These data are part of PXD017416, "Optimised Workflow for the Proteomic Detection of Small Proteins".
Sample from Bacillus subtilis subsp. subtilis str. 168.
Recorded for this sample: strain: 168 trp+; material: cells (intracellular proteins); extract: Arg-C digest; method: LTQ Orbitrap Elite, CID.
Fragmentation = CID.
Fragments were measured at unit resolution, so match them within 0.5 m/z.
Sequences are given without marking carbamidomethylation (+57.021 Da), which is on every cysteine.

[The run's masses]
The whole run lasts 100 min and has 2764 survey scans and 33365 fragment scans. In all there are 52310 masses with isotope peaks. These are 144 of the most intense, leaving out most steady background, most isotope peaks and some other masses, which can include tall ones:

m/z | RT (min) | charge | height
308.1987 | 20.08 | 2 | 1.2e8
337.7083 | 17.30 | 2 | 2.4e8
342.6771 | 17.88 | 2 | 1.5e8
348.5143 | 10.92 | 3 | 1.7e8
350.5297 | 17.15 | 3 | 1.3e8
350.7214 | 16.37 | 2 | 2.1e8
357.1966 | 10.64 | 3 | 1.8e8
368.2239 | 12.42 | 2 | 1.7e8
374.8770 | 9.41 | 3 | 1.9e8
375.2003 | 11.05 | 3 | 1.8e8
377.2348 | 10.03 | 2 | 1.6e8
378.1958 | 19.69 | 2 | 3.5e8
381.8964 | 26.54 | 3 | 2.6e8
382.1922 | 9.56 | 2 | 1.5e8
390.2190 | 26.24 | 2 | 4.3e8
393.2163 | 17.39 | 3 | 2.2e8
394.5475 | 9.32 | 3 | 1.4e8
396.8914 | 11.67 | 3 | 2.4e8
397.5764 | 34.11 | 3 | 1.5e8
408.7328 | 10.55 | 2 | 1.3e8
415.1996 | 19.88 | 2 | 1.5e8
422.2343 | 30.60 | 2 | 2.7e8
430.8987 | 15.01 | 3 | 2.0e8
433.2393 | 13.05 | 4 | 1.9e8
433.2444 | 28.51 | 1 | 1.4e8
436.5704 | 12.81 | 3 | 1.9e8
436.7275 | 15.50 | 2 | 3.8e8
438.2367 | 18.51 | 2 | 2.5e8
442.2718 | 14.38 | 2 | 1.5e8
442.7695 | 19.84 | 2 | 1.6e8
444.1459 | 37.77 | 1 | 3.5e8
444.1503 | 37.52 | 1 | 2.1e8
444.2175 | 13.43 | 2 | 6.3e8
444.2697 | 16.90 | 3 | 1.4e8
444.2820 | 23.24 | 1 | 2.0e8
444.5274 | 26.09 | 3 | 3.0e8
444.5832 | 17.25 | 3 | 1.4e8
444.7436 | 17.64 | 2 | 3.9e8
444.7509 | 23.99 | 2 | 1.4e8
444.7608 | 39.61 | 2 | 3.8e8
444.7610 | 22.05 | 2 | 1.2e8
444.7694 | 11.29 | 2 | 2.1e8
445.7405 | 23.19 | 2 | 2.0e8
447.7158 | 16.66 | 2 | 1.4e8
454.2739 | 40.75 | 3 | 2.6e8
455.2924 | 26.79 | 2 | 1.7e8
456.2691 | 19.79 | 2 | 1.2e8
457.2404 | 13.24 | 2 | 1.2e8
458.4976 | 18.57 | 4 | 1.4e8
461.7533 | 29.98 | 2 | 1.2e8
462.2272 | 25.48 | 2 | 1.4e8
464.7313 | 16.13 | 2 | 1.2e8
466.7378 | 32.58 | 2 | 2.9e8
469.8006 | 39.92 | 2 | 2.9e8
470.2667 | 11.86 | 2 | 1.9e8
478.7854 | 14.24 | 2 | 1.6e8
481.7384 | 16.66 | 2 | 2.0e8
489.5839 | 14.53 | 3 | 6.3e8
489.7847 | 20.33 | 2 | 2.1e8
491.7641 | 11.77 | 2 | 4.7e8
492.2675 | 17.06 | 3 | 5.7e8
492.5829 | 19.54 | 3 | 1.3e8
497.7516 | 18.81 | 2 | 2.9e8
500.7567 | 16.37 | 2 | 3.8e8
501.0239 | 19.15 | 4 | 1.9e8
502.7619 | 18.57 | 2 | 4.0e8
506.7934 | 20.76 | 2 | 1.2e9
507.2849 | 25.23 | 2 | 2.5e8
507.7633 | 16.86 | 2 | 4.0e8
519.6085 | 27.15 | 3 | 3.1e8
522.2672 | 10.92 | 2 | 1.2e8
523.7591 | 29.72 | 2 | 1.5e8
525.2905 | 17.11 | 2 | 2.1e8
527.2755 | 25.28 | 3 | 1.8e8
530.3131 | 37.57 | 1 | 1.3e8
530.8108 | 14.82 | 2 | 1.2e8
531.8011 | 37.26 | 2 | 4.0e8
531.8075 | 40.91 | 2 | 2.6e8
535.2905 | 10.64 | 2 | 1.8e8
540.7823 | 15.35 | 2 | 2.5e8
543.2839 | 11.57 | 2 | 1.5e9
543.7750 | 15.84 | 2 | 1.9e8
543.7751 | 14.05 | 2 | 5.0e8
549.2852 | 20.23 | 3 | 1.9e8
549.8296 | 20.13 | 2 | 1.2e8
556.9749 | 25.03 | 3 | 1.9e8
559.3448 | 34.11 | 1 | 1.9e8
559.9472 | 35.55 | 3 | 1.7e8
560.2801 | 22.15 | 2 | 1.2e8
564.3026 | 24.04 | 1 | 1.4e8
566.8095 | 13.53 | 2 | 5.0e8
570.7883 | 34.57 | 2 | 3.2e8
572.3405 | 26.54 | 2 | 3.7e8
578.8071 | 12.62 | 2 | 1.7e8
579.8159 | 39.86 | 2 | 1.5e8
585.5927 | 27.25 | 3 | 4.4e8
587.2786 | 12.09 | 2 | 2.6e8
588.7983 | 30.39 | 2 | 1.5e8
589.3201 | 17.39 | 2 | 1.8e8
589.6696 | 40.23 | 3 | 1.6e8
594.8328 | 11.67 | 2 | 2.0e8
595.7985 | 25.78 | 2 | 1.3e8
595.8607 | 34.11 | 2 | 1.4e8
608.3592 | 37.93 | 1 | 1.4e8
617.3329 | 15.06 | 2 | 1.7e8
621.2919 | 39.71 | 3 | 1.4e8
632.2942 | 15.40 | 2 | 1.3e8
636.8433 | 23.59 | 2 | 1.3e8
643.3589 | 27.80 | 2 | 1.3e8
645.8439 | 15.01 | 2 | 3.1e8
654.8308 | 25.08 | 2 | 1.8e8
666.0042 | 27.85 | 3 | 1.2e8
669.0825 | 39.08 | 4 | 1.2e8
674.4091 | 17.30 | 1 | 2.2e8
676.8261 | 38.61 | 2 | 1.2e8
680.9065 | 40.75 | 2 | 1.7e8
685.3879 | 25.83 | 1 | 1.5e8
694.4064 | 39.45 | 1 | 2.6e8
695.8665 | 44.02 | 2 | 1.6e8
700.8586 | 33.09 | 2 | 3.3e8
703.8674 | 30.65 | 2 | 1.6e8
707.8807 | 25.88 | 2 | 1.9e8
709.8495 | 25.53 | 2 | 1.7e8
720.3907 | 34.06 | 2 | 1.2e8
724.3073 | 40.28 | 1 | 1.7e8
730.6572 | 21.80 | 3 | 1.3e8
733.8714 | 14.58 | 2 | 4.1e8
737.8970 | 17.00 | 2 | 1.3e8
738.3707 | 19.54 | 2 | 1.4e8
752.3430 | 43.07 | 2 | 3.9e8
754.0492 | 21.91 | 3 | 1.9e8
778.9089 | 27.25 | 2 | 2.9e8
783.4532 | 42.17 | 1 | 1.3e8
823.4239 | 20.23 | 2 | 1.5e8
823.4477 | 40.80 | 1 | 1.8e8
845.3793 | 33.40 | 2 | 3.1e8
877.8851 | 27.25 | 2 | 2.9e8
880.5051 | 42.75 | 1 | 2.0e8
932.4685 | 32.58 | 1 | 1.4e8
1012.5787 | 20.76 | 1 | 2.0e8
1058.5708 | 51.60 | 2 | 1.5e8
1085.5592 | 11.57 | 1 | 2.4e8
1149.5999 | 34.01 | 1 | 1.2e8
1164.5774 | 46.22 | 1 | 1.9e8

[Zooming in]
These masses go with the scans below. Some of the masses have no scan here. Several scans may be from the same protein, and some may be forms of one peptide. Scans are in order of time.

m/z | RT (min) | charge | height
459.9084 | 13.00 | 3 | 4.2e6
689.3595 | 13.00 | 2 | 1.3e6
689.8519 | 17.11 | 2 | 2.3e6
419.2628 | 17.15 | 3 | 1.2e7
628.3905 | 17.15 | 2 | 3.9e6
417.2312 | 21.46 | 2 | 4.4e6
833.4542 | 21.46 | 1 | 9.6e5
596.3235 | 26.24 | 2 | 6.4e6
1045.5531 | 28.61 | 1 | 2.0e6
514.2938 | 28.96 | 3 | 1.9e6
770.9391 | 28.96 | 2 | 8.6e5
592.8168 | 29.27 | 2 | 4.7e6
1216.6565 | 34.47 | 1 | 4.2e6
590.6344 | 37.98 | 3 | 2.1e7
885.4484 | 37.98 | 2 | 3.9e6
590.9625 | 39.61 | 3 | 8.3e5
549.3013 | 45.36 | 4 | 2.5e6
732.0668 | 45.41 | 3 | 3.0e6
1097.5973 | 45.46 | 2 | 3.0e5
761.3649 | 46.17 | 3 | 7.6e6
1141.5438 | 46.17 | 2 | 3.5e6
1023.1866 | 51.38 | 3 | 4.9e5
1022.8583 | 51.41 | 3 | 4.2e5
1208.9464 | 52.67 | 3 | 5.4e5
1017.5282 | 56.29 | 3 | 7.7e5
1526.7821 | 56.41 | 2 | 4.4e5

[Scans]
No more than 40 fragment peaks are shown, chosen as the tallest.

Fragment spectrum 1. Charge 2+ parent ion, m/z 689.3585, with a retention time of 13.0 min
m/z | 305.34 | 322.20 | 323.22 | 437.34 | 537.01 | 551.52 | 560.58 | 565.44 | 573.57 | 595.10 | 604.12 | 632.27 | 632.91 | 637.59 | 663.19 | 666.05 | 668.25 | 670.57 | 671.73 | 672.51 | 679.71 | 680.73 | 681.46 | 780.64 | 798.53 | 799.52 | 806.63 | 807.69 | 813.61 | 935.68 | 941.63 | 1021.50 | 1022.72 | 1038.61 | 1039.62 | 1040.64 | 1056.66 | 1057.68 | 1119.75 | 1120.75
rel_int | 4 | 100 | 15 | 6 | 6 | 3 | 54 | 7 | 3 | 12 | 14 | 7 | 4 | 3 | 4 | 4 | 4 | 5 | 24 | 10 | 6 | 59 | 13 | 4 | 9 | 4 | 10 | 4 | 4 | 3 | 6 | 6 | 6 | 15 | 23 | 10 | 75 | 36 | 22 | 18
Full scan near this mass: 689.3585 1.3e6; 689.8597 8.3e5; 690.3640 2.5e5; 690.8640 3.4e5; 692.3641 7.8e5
Fragment matches: 305.34 (y(2)-NH3), 322.20 (y(2)), 437.34 (y(3)), 551.52 (y(9)-H2O²⁺), 560.58 (y(9)²⁺), 565.44 (y(4)), 595.10 (y(10)-H2O²⁺), 604.12 (y(10)²⁺), 680.73 (parent-H2O²⁺), 806.63 (y(6)), 807.69 (y(6) iso1), 813.61 (b(8)), 935.68 (y(7)), 941.63 (b(9)), 1038.61 (b(10)-H2O), 1039.62 (b(10)-NH3), 1040.64 (b(10)-NH3 iso1), 1056.66 (b(10)), 1057.68 (b(10) iso1), 1119.75 (y(9)), 1120.75 (y(9) iso1)
Putative peptide: NGSPSEIKKDFR, secure

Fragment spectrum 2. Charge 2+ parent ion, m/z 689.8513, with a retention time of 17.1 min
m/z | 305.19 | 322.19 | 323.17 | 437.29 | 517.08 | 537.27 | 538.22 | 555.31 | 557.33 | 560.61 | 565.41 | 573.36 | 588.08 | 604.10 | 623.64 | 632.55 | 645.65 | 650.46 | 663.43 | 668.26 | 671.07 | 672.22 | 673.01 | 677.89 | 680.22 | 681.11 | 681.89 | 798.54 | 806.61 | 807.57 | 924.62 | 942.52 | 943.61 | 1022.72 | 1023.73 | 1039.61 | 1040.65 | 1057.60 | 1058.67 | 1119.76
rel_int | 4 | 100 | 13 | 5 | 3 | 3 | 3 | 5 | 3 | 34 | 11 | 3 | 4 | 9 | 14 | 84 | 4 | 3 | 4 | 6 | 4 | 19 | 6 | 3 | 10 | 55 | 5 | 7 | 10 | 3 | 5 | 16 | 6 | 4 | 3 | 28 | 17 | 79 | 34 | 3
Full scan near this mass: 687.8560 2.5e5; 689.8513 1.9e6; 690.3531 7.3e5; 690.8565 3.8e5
Compared with scan 1, this peptide measures about 0.99 Da heavier. Recurring here: that scan's y(2), y(3), y(4), y(6), y(9), y(9)²⁺ and y(10)²⁺.
Fragment matches: 305.19 (y(2)-NH3), 322.19 (y(2)), 437.29 (y(3)), 555.31 (b(6)-H2O), 560.61 (y(9)²⁺), 565.41 (y(4)), 573.36 (b(6)), 604.10 (y(10)²⁺), 623.64 (y(11)-H2O²⁺), 632.55 (y(11)²⁺), 681.11 (parent-H2O²⁺), 806.61 (y(6)), 807.57 (y(6) iso1), 924.62 (b(9)-H2O), 942.52 (b(9)), 943.61 (b(9) iso1), 1022.72 (y(8)), 1023.73 (y(8) iso1), 1039.61 (b(10)-H2O), 1040.65 (b(10)-H2O iso1), 1057.60 (b(10)), 1058.67 (b(10) iso1), 1119.76 (y(9))
Putative peptide: N(+0.98)GSPSEIKKDFR, secure

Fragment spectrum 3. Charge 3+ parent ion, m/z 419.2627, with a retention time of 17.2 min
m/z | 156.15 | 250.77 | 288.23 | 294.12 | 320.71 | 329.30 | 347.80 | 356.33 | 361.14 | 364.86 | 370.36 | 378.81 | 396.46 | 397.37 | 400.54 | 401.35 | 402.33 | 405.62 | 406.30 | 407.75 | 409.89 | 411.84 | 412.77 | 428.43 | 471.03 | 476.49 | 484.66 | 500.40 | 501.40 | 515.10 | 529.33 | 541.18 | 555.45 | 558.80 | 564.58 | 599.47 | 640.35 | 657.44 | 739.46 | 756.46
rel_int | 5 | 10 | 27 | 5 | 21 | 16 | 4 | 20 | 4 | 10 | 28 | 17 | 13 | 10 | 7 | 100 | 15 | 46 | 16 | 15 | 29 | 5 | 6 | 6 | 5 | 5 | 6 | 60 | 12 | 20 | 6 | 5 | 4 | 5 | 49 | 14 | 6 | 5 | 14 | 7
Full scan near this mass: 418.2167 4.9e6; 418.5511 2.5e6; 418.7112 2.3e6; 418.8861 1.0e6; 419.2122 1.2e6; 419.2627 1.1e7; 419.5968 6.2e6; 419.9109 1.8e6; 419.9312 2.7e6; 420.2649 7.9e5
Fragment matches: 250.77 (y(4)²⁺), 288.23 (y(2)), 329.30 (b(6)²⁺), 356.33 (b(3)), 378.81 (b(7)²⁺), 401.35 (y(3)), 402.33 (y(3) iso1), 428.43 (b(8)²⁺), 500.40 (y(4)), 501.40 (y(4) iso1), 515.10 (y(9)²⁺), 555.45 (y(10)-H2O²⁺), 564.58 (y(10)²⁺), 599.47 (y(5)), 640.35 (b(6)-NH3), 657.44 (b(6)), 739.46 (b(7)-NH3), 756.46 (b(7))
Putative peptide: KVKEGDVVIIR, secure

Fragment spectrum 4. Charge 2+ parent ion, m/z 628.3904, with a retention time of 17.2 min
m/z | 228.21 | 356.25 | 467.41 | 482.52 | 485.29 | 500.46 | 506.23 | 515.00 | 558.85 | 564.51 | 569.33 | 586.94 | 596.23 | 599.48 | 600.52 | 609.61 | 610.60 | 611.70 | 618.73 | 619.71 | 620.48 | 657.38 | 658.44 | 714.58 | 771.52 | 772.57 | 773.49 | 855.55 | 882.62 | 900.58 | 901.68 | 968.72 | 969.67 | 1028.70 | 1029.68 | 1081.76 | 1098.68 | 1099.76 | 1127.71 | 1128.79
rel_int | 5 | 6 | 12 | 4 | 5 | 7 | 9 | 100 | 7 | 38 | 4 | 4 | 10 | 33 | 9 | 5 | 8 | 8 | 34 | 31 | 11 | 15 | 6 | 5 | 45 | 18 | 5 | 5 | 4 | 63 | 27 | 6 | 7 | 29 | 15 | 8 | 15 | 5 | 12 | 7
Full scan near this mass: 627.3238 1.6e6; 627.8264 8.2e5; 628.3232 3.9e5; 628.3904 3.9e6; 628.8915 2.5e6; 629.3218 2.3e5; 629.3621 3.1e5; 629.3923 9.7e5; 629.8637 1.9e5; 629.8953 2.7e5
Same neutral mass as scan 3, in a different charge state and at about the same time. The peaks in common include that scan's b(3), b(6), y(4), y(5), y(9)²⁺ and y(10)²⁺.
Fragment matches: 228.21 (b(2)), 356.25 (b(3)), 467.41 (b(4)-H2O), 482.52 (y(4)-H2O), 485.29 (b(4)), 500.46 (y(4)), 515.00 (y(9)²⁺), 564.51 (y(10)²⁺), 599.48 (y(5)), 600.52 (y(5) iso1), 657.38 (b(6)), 658.44 (b(6) iso1), 714.58 (y(6)), 771.52 (y(7)), 772.57 (y(7) iso1), 855.55 (b(8)), 882.62 (y(8)-H2O), 900.58 (y(8)), 901.68 (y(8) iso1), 968.72 (b(9)), 1028.70 (y(9)), 1029.68 (y(9) iso1), 1081.76 (b(10)), 1127.71 (y(10)), 1128.79 (y(10) iso1)
Putative peptide: KVKEGDVVIIR, secure

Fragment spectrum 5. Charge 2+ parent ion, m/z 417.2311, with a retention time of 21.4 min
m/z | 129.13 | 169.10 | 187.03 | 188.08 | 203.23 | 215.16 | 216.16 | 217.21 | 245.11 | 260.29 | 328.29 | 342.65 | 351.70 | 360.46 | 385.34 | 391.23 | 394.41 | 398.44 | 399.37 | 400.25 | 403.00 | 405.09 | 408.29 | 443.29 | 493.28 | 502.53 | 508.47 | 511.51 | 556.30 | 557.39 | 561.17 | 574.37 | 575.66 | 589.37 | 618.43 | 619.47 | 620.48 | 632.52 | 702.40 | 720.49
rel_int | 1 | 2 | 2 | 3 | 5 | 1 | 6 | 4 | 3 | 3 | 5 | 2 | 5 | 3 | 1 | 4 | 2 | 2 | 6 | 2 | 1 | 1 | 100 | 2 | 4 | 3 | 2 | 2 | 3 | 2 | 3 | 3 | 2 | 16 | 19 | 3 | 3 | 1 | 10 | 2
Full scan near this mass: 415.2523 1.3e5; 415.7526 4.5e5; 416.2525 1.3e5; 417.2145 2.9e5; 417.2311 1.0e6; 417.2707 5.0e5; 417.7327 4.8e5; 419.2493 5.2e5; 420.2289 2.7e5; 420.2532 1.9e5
Fragment matches: 188.08 (a(2)), 216.16 (b(2)), 245.11 (a(3)), 260.29 (y(2)), 360.46 (y(7)²⁺), 391.23 (y(3)), 408.29 (parent-H2O²⁺), 443.29 (b(5)), 556.30 (b(6)-H2O), 574.37 (b(6)), 618.43 (y(6)), 619.47 (y(6) iso1), 702.40 (b(7))
Putative peptide: NTGGIMKI, secure

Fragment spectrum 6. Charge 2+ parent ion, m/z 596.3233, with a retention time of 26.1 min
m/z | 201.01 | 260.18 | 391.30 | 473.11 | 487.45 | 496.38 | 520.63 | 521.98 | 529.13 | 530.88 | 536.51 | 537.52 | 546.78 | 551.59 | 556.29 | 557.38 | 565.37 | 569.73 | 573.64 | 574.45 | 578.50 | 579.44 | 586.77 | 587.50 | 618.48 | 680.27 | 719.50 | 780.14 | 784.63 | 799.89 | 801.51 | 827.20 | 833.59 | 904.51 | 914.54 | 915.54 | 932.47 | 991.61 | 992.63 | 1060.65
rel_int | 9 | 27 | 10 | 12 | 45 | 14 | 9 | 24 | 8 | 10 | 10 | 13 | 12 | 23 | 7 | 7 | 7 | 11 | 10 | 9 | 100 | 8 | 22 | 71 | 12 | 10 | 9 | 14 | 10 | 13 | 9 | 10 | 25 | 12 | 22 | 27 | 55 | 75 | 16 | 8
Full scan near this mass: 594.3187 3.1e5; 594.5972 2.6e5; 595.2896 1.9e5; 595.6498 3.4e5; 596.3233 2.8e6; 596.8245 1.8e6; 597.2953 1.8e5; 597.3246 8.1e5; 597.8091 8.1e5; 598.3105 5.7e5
Relative to scan 5, this peptide measures about 358.18 Da heavier. Shared peaks include that scan's y(3) and y(6). Shifted by that mass: that scan's b(5) to 801.51 (b(9) here), b(6) to 932.47 (b(10) here), b(7) to 1060.65 (b(11) here).
Fragment matches: 201.01 (b(2)), 260.18 (y(2) or a(3)), 391.30 (y(3)), 473.11 (b(5)), 487.45 (y(10)-H2O²⁺ or y(4)-NH3), 496.38 (y(10)²⁺), 530.88 (b(11)²⁺), 546.78 (y(11)²⁺), 556.29 (b(6)-H2O), 587.50 (parent-H2O²⁺), 618.48 (y(6)), 719.50 (y(7)), 801.51 (b(9)), 833.59 (y(8)), 904.51 (y(9)), 914.54 (b(10)-H2O), 915.54 (b(10)-NH3), 932.47 (b(10)), 991.61 (y(10)), 992.63 (y(10) iso1), 1060.65 (b(11))
Putative peptide: VTSANTGGIMKI, secure

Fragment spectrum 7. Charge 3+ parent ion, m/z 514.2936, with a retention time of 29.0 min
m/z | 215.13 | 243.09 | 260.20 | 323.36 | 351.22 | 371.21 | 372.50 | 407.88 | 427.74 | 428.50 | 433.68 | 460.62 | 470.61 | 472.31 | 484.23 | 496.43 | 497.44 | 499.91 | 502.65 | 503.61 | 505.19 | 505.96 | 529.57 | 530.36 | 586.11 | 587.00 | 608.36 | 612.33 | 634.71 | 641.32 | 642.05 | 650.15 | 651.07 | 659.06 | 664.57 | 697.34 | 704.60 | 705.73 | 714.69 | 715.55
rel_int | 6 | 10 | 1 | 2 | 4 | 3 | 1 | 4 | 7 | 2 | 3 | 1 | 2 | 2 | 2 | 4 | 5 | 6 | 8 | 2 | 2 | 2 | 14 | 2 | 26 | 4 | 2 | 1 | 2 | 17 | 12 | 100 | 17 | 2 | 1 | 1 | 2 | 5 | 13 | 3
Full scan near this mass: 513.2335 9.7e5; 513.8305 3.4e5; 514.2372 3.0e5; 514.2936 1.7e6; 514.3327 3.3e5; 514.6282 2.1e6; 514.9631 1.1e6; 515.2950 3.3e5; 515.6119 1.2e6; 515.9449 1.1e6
Fragment matches: 215.13 (a(2)), 243.09 (b(2)), 371.21 (b(3)), 407.88 (y(7)²⁺), 484.23 (b(4)), 529.57 (y(9)²⁺), 586.11 (y(10)²⁺), 641.32 (y(11)-NH3²⁺ or y(11)-H2O²⁺), 650.15 (y(11)²⁺), 714.69 (y(12)²⁺)
Putative peptide: LEQLNEAEVKVIR, secure

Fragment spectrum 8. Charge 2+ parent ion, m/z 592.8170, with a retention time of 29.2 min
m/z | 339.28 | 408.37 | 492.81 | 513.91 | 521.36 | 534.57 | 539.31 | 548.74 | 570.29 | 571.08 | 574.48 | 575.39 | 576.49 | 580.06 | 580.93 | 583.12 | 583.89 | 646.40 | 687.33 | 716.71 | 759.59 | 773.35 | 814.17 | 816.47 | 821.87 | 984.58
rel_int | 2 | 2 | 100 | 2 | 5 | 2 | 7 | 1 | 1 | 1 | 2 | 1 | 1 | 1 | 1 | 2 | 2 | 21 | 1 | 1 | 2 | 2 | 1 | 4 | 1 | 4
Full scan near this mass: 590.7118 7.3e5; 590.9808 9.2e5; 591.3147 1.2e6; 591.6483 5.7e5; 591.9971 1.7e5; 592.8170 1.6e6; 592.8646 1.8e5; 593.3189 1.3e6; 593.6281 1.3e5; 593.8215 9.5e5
Fragment matches: 492.81 (y(10)²⁺), 521.36 (b(6)-H2O), 539.31 (b(6)), 646.40 (y(6)), 816.47 (y(8)), 984.58 (y(10))
Putative peptide: SLPAGIPDGTTR, probable

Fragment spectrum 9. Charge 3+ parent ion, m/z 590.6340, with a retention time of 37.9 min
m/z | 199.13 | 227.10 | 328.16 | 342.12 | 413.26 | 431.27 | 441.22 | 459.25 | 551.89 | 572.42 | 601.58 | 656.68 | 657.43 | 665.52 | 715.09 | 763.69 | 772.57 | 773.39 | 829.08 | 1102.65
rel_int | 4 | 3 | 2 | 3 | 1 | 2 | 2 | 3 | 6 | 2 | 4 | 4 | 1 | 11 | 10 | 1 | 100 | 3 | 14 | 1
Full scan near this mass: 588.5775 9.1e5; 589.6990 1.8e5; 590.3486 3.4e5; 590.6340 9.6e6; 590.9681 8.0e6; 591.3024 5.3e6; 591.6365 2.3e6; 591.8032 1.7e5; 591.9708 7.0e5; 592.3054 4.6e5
Fragment matches: 199.13 (a(2)), 227.10 (b(2)), 342.12 (b(3)), 441.22 (b(4)), 551.89 (y(8)²⁺), 601.58 (y(9)²⁺), 665.52 (y(10)²⁺), 715.09 (y(11)²⁺), 772.57 (y(12)²⁺), 829.08 (y(13)²⁺)
Putative peptide: ILDVQVPEEEWEKR, probable

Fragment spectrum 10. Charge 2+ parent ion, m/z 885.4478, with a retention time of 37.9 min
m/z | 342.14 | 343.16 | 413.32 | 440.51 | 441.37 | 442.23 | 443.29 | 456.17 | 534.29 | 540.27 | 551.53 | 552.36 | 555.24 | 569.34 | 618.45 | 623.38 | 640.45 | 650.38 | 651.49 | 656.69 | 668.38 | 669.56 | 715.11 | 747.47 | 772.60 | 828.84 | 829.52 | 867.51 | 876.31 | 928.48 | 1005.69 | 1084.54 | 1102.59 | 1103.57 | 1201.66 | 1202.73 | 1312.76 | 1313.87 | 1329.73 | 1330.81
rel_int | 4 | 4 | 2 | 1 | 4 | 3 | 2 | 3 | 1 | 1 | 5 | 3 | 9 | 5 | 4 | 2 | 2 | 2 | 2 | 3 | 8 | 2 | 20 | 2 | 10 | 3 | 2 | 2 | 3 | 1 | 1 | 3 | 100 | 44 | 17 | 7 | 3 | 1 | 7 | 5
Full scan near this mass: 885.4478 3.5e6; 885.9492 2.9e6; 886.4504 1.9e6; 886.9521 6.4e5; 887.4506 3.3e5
Same neutral mass as scan 9, in a different charge state and at about the same time. Shared peaks include scan 9's b(3), b(4), y(11)²⁺ and y(12)²⁺.
Fragment matches: 342.14 (b(3)), 441.37 (b(4)), 551.53 (b(5)-H2O), 569.34 (b(5)), 618.45 (y(4)), 640.45 (a(6)), 668.38 (b(6)), 669.56 (b(6) iso1), 715.11 (y(11)²⁺), 772.60 (y(12)²⁺), 1084.54 (y(8)-H2O), 1102.59 (y(8)), 1103.57 (y(8) iso1), 1201.66 (y(9)), 1202.73 (y(9) iso1), 1312.76 (y(10)-NH3), 1313.87 (y(10)-NH3 iso1), 1329.73 (y(10)), 1330.81 (y(10) iso1)
Putative peptide: ILDVQVPEEEWEKR, secure

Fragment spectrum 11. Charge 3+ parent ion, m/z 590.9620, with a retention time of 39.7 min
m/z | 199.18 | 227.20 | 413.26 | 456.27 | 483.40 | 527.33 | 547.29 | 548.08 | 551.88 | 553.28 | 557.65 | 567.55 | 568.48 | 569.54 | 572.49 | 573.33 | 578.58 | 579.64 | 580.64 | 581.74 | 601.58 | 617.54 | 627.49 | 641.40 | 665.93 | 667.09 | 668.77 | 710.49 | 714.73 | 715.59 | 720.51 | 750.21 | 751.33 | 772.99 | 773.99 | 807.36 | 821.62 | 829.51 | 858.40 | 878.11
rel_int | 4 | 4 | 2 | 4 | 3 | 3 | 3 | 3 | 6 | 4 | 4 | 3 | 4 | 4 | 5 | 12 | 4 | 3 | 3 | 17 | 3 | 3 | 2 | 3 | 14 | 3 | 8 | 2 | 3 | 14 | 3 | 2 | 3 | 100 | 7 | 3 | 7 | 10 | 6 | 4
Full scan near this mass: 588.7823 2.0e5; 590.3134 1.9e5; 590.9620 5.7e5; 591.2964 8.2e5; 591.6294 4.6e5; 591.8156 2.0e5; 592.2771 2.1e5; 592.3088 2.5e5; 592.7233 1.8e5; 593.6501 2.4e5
Compared with scan 9, the neutral mass is about 0.98 Da heavier. Shared peaks include scan 9's b(2), y(8)²⁺, y(10)²⁺, y(11)²⁺, y(12)²⁺ and y(13)²⁺.
Fragment matches: 199.18 (a(2)), 227.20 (b(2)), 551.88 (y(8)²⁺), 665.93 (y(10)²⁺), 715.59 (y(11)²⁺), 772.99 (y(12)²⁺), 829.51 (y(13)²⁺), 858.40 (y(6)-H2O)
Putative peptide: ILDVQ(+0.98)VPEEEWEKR, favoured

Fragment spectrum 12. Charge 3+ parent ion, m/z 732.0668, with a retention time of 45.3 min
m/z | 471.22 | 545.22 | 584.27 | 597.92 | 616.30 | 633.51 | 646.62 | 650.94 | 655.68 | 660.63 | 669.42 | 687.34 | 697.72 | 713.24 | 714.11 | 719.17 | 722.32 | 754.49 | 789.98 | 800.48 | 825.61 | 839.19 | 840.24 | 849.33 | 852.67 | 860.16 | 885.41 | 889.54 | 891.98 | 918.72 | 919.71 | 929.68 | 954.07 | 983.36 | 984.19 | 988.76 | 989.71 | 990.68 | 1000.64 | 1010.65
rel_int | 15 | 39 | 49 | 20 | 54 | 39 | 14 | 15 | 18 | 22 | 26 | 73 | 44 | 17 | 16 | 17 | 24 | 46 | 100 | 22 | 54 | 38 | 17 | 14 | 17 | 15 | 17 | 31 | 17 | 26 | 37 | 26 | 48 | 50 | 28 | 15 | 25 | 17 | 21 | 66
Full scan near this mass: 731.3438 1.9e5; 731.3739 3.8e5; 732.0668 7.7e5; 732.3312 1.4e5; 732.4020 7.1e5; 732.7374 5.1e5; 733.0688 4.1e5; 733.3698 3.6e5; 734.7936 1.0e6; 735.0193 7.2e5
Fragment matches: 545.22 (y(4)), 597.92 (b(11)²⁺ or y(11)-H2O²⁺), 616.30 (y(5)), 633.51 (b(12)²⁺), 655.68 (y(12)²⁺), 669.42 (y(6)-H2O), 687.34 (y(6)), 697.72 (b(13)²⁺), 754.49 (b(14)²⁺), 789.98 (b(15)²⁺), 800.48 (y(7)), 825.61 (b(16)²⁺), 885.41 (b(8)), 889.54 (b(17)²⁺), 929.68 (y(8)), 954.07 (b(18)²⁺), 989.71 (y(18)²⁺), 1000.64 (y(9)), 1010.65 (b(19)²⁺)
Putative peptide: SEKKPDSLPVLAELAAQEIR, secure

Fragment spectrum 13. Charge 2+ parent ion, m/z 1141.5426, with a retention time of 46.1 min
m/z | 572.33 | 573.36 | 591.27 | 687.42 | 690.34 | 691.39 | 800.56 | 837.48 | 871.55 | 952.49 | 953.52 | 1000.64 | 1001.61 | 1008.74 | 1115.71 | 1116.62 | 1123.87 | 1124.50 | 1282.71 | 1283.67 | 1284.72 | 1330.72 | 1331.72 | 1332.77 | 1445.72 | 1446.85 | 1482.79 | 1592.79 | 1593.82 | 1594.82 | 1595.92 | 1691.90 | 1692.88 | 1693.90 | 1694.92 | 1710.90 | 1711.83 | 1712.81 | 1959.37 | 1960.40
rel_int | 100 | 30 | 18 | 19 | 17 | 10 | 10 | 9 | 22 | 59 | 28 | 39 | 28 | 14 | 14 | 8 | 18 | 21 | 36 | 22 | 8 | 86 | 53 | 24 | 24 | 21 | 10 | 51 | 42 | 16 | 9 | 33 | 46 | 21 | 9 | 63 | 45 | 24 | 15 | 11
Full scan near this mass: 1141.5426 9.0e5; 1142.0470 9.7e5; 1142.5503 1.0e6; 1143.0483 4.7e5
Fragment matches: 572.33 (y(5)), 591.27 (b(6)), 687.42 (y(6)), 690.34 (b(7)), 691.39 (b(7) iso1), 800.56 (y(7)), 837.48 (b(8)), 871.55 (y(8)), 952.49 (b(9)), 953.52 (b(9) iso1), 1000.64 (y(9)), 1001.61 (y(9) iso1), 1008.74 (y(19)²⁺), 1115.71 (y(10)), 1116.62 (y(10) iso1), 1282.71 (b(12)), 1283.67 (b(12) iso1), 1330.72 (y(12)), 1331.72 (y(12) iso1), 1445.72 (y(13)), 1446.85 (y(13) iso1), 1482.79 (b(14)), 1592.79 (y(14)), 1593.82 (y(14) iso1), 1691.90 (y(15)), 1692.88 (b(16)-H2O), 1693.90 (b(16)-H2O iso1), 1710.90 (b(16)), 1711.83 (b(16) iso1)
Putative peptide: HEGPAVVFDSQDEALDGIINR, secure

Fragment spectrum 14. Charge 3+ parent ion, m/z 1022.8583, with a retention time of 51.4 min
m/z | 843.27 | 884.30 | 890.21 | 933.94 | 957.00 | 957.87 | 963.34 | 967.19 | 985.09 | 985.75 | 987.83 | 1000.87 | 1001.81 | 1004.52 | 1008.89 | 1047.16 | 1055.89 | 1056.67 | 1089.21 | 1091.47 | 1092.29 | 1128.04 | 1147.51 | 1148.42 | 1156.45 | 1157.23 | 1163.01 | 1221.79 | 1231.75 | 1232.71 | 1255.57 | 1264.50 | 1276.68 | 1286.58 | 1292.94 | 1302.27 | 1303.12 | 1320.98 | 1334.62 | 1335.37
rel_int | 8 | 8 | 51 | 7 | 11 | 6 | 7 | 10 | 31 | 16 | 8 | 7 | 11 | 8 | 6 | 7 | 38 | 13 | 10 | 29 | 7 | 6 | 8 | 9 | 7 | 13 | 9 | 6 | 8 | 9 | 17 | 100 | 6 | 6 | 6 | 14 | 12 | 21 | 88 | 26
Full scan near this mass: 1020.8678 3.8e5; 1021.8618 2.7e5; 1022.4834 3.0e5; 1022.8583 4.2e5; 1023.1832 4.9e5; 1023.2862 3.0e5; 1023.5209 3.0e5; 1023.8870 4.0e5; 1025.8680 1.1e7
Fragment matches: 890.21 (y(26)³⁺), 957.00 (y(19)²⁺), 985.09 (y(29)³⁺), 1055.89 (y(21)²⁺), 1091.47 (y(22)²⁺), 1334.62 (y(26)²⁺)
Putative peptide: GGPGMPEM(+15.99)LAPTSQIVGMGLGPKVALITDGR, uncertain; GGPGM(+15.99)PEMLAPTSQIVGMGLGPKVALITDGR, outside chance
The peaks do not settle the modification site.

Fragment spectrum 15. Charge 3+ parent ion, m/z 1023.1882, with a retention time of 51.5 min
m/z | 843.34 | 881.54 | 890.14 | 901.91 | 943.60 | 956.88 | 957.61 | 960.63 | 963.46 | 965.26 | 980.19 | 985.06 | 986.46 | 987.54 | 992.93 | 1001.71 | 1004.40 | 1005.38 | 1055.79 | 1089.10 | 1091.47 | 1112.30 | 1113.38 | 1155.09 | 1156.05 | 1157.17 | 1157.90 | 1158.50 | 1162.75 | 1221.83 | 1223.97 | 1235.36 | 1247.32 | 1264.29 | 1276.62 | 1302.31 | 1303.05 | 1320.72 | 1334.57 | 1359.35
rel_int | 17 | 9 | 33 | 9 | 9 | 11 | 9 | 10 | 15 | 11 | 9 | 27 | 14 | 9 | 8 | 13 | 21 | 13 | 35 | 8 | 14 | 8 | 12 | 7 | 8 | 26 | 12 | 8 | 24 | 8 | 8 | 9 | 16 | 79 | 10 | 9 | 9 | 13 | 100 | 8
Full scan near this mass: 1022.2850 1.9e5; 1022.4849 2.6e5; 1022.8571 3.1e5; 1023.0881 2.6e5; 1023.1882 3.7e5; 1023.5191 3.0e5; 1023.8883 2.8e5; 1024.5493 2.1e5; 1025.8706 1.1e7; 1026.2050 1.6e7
Fragment matches: 890.14 (y(26)³⁺), 956.88 (y(19)²⁺), 1004.40 (y(30)³⁺), 1055.79 (y(21)²⁺), 1091.47 (y(22)²⁺), 1334.57 (y(26)²⁺)
Putative peptide: GGPGMPEM(+15.99)LAPTSQ(+0.98)IVGMGLGPKVALITDGR, outside chance; GGPGMPEM(+15.99)LAPTSQIVGMGLGPKVALITDGR isolated at M+1, outside chance
Deamidation and a 13C precursor both add about 1 Da.

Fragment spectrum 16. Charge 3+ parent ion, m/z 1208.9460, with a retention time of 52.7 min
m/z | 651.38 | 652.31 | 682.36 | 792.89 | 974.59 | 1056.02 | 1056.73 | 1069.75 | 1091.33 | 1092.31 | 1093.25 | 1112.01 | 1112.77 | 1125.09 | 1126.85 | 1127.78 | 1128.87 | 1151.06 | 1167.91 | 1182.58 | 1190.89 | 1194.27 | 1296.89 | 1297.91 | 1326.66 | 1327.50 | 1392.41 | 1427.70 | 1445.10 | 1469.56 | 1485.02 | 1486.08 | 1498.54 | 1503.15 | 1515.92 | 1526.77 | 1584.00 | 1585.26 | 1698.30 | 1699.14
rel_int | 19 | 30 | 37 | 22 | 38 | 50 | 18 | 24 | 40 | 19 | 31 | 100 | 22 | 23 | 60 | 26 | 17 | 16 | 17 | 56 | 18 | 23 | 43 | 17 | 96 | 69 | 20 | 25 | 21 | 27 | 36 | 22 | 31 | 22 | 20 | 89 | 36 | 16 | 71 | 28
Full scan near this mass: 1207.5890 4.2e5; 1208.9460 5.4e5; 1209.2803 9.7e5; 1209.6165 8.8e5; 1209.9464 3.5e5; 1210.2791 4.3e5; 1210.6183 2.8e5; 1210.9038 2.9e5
Fragment matches: 792.89 (y(16)²⁺), 974.59 (b(10)), 1056.02 (y(21)²⁺), 1069.75 (y(10)), 1091.33 (y(22)²⁺), 1112.01 (y(34)³⁺), 1126.85 (y(11)), 1127.78 (y(11) iso1), 1151.06 (b(35)³⁺), 1296.89 (y(13)), 1297.91 (y(13) iso1), 1326.66 (y(26)²⁺), 1427.70 (b(14)-NH3), 1485.02 (y(15)), 1486.08 (y(15) iso1), 1515.92 (b(15)), 1584.00 (y(16))
Putative peptide: YEGPKGGPGMPEMLAPTSQIVGMGLGPKVALITDGR, probable

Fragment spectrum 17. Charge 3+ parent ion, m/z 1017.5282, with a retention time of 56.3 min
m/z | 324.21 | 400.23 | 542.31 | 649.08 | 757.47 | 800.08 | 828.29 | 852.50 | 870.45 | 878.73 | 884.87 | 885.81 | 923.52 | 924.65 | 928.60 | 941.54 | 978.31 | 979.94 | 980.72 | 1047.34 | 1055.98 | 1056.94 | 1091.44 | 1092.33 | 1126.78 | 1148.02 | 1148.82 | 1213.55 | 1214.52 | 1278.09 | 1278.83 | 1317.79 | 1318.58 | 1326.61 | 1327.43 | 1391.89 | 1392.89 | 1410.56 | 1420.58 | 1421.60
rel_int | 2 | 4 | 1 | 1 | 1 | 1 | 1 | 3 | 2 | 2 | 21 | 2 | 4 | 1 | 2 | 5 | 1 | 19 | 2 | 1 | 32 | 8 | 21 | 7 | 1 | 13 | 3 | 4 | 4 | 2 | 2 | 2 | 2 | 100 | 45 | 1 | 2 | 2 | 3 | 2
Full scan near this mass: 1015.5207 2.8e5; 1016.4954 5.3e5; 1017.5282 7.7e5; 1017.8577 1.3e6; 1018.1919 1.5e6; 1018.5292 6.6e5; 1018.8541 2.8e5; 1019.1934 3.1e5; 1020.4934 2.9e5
Compared with scan 16, this peptide measures about 574.25 Da lighter. The peaks in common include scan 16's y(21)²⁺, y(22)²⁺ and y(26)²⁺. Shifted by that mass: that scan's b(10) to 400.23 (b(5) here), b(15) to 941.54 (b(10) here).
Fragment matches: 400.23 (b(5)), 870.45 (b(9)), 884.87 (y(26)³⁺), 923.52 (b(10)-H2O), 924.65 (b(10)-H2O iso1), 928.60 (y(27)³⁺), 941.54 (b(10)), 979.94 (y(29)³⁺), 1055.98 (y(21)²⁺), 1091.44 (y(22)²⁺), 1148.02 (y(23)²⁺), 1213.55 (y(24)²⁺), 1278.09 (y(25)²⁺), 1278.83 (y(13)-H2O), 1326.61 (y(26)²⁺), 1420.58 (y(28)²⁺)
Putative peptide: GGPGMPEMLAPTSQIVGMGLGPKVALITDGR, probable

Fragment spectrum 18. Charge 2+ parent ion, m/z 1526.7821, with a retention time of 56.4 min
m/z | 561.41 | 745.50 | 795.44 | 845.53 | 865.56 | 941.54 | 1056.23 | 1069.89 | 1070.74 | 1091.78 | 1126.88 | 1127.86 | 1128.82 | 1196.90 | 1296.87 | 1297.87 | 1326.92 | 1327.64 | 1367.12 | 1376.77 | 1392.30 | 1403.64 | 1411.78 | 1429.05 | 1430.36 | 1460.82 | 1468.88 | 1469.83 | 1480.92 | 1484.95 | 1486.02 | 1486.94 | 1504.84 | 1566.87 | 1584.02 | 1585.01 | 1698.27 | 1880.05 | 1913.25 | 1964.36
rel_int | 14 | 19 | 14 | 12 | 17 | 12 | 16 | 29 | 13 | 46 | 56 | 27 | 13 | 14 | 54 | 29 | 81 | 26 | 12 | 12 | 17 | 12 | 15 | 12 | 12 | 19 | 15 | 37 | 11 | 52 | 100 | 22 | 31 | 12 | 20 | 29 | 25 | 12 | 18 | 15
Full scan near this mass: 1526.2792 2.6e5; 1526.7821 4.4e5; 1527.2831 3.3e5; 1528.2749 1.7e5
Fragment matches: 561.41 (y(5)), 745.50 (y(7)), 941.54 (b(10)), 1056.23 (y(21)²⁺), 1069.89 (y(10)), 1070.74 (y(10) iso1), 1091.78 (y(22)²⁺), 1126.88 (y(11)), 1127.86 (y(11) iso1), 1296.87 (y(13)), 1297.87 (y(13) iso1), 1326.92 (y(26)²⁺), 1327.64 (a(14)), 1392.30 (y(27)²⁺), 1468.88 (b(15)), 1484.95 (y(15)), 1566.87 (y(16)-NH3), 1584.02 (y(16)), 1913.25 (y(19))
Putative peptide: GGPGMPEMLAPTSQ(+0.98)IVGMGLGPKVALITDGR isolated at M+1, probable

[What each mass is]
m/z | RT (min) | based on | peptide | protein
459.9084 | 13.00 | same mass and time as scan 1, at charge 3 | NGSPSEIKKDFR | rok
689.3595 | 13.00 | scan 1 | NGSPSEIKKDFR | rok
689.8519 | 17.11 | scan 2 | N(+0.98)GSPSEIKKDFR | rok
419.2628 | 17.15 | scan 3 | KVKEGDVVIIR | ilvD
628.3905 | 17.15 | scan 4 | KVKEGDVVIIR | ilvD
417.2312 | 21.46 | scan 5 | NTGGIMKI | ilvD
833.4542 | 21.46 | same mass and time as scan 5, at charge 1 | NTGGIMKI | ilvD
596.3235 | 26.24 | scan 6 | VTSANTGGIMKI | ilvD
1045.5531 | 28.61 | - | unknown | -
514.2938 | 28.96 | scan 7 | LEQLNEAEVKVIR | rok
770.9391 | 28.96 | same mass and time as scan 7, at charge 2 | LEQLNEAEVKVIR | rok
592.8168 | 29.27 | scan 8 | SLPAGIPDGTTR | rok
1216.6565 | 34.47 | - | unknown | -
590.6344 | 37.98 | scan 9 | ILDVQVPEEEWEKR | ilvD
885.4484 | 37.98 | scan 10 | ILDVQVPEEEWEKR | ilvD
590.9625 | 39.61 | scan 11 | ILDVQ(+0.98)VPEEEWEKR (uncertain) | ilvD, if the peptide is right
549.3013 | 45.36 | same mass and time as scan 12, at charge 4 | SEKKPDSLPVLAELAAQEIR | rok
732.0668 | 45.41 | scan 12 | SEKKPDSLPVLAELAAQEIR | rok
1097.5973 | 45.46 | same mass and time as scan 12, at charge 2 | SEKKPDSLPVLAELAAQEIR | rok
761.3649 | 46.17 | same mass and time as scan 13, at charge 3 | HEGPAVVFDSQDEALDGIINR | ilvD
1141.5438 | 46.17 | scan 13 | HEGPAVVFDSQDEALDGIINR | ilvD
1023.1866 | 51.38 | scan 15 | GGPGMPEM(+15.99)LAPTSQ(+0.98)IVGMGLGPKVALITDGR (only a guess) | ilvD, if the peptide is right
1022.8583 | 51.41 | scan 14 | GGPGMPEM(+15.99)LAPTSQIVGMGLGPKVALITDGR (uncertain) | ilvD, if the peptide is right
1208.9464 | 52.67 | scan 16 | YEGPKGGPGMPEMLAPTSQIVGMGLGPKVALITDGR | ilvD
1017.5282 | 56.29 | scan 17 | GGPGMPEMLAPTSQIVGMGLGPKVALITDGR | ilvD
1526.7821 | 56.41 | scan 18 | GGPGMPEMLAPTSQ(+0.98)IVGMGLGPKVALITDGR isolated at M+1 | ilvD

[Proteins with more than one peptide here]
- Scans 1, 2, 7, 8 and 12: 4 peptides of Repressor Rok (rok, O34857). These scans cover residues 12-24, 43-74 and 94-105 of its 191 residues.
- Scans 3, 4, 5, 6, 9, 10, 13, 16, 17 and 18: 7 peptides of Dihydroxy-acid dehydratase (ilvD, P51785). These scans cover residues 404-471, 511-524 and 547-558 of its 558 residues. Scans 11, 14 and 15 may belong here too.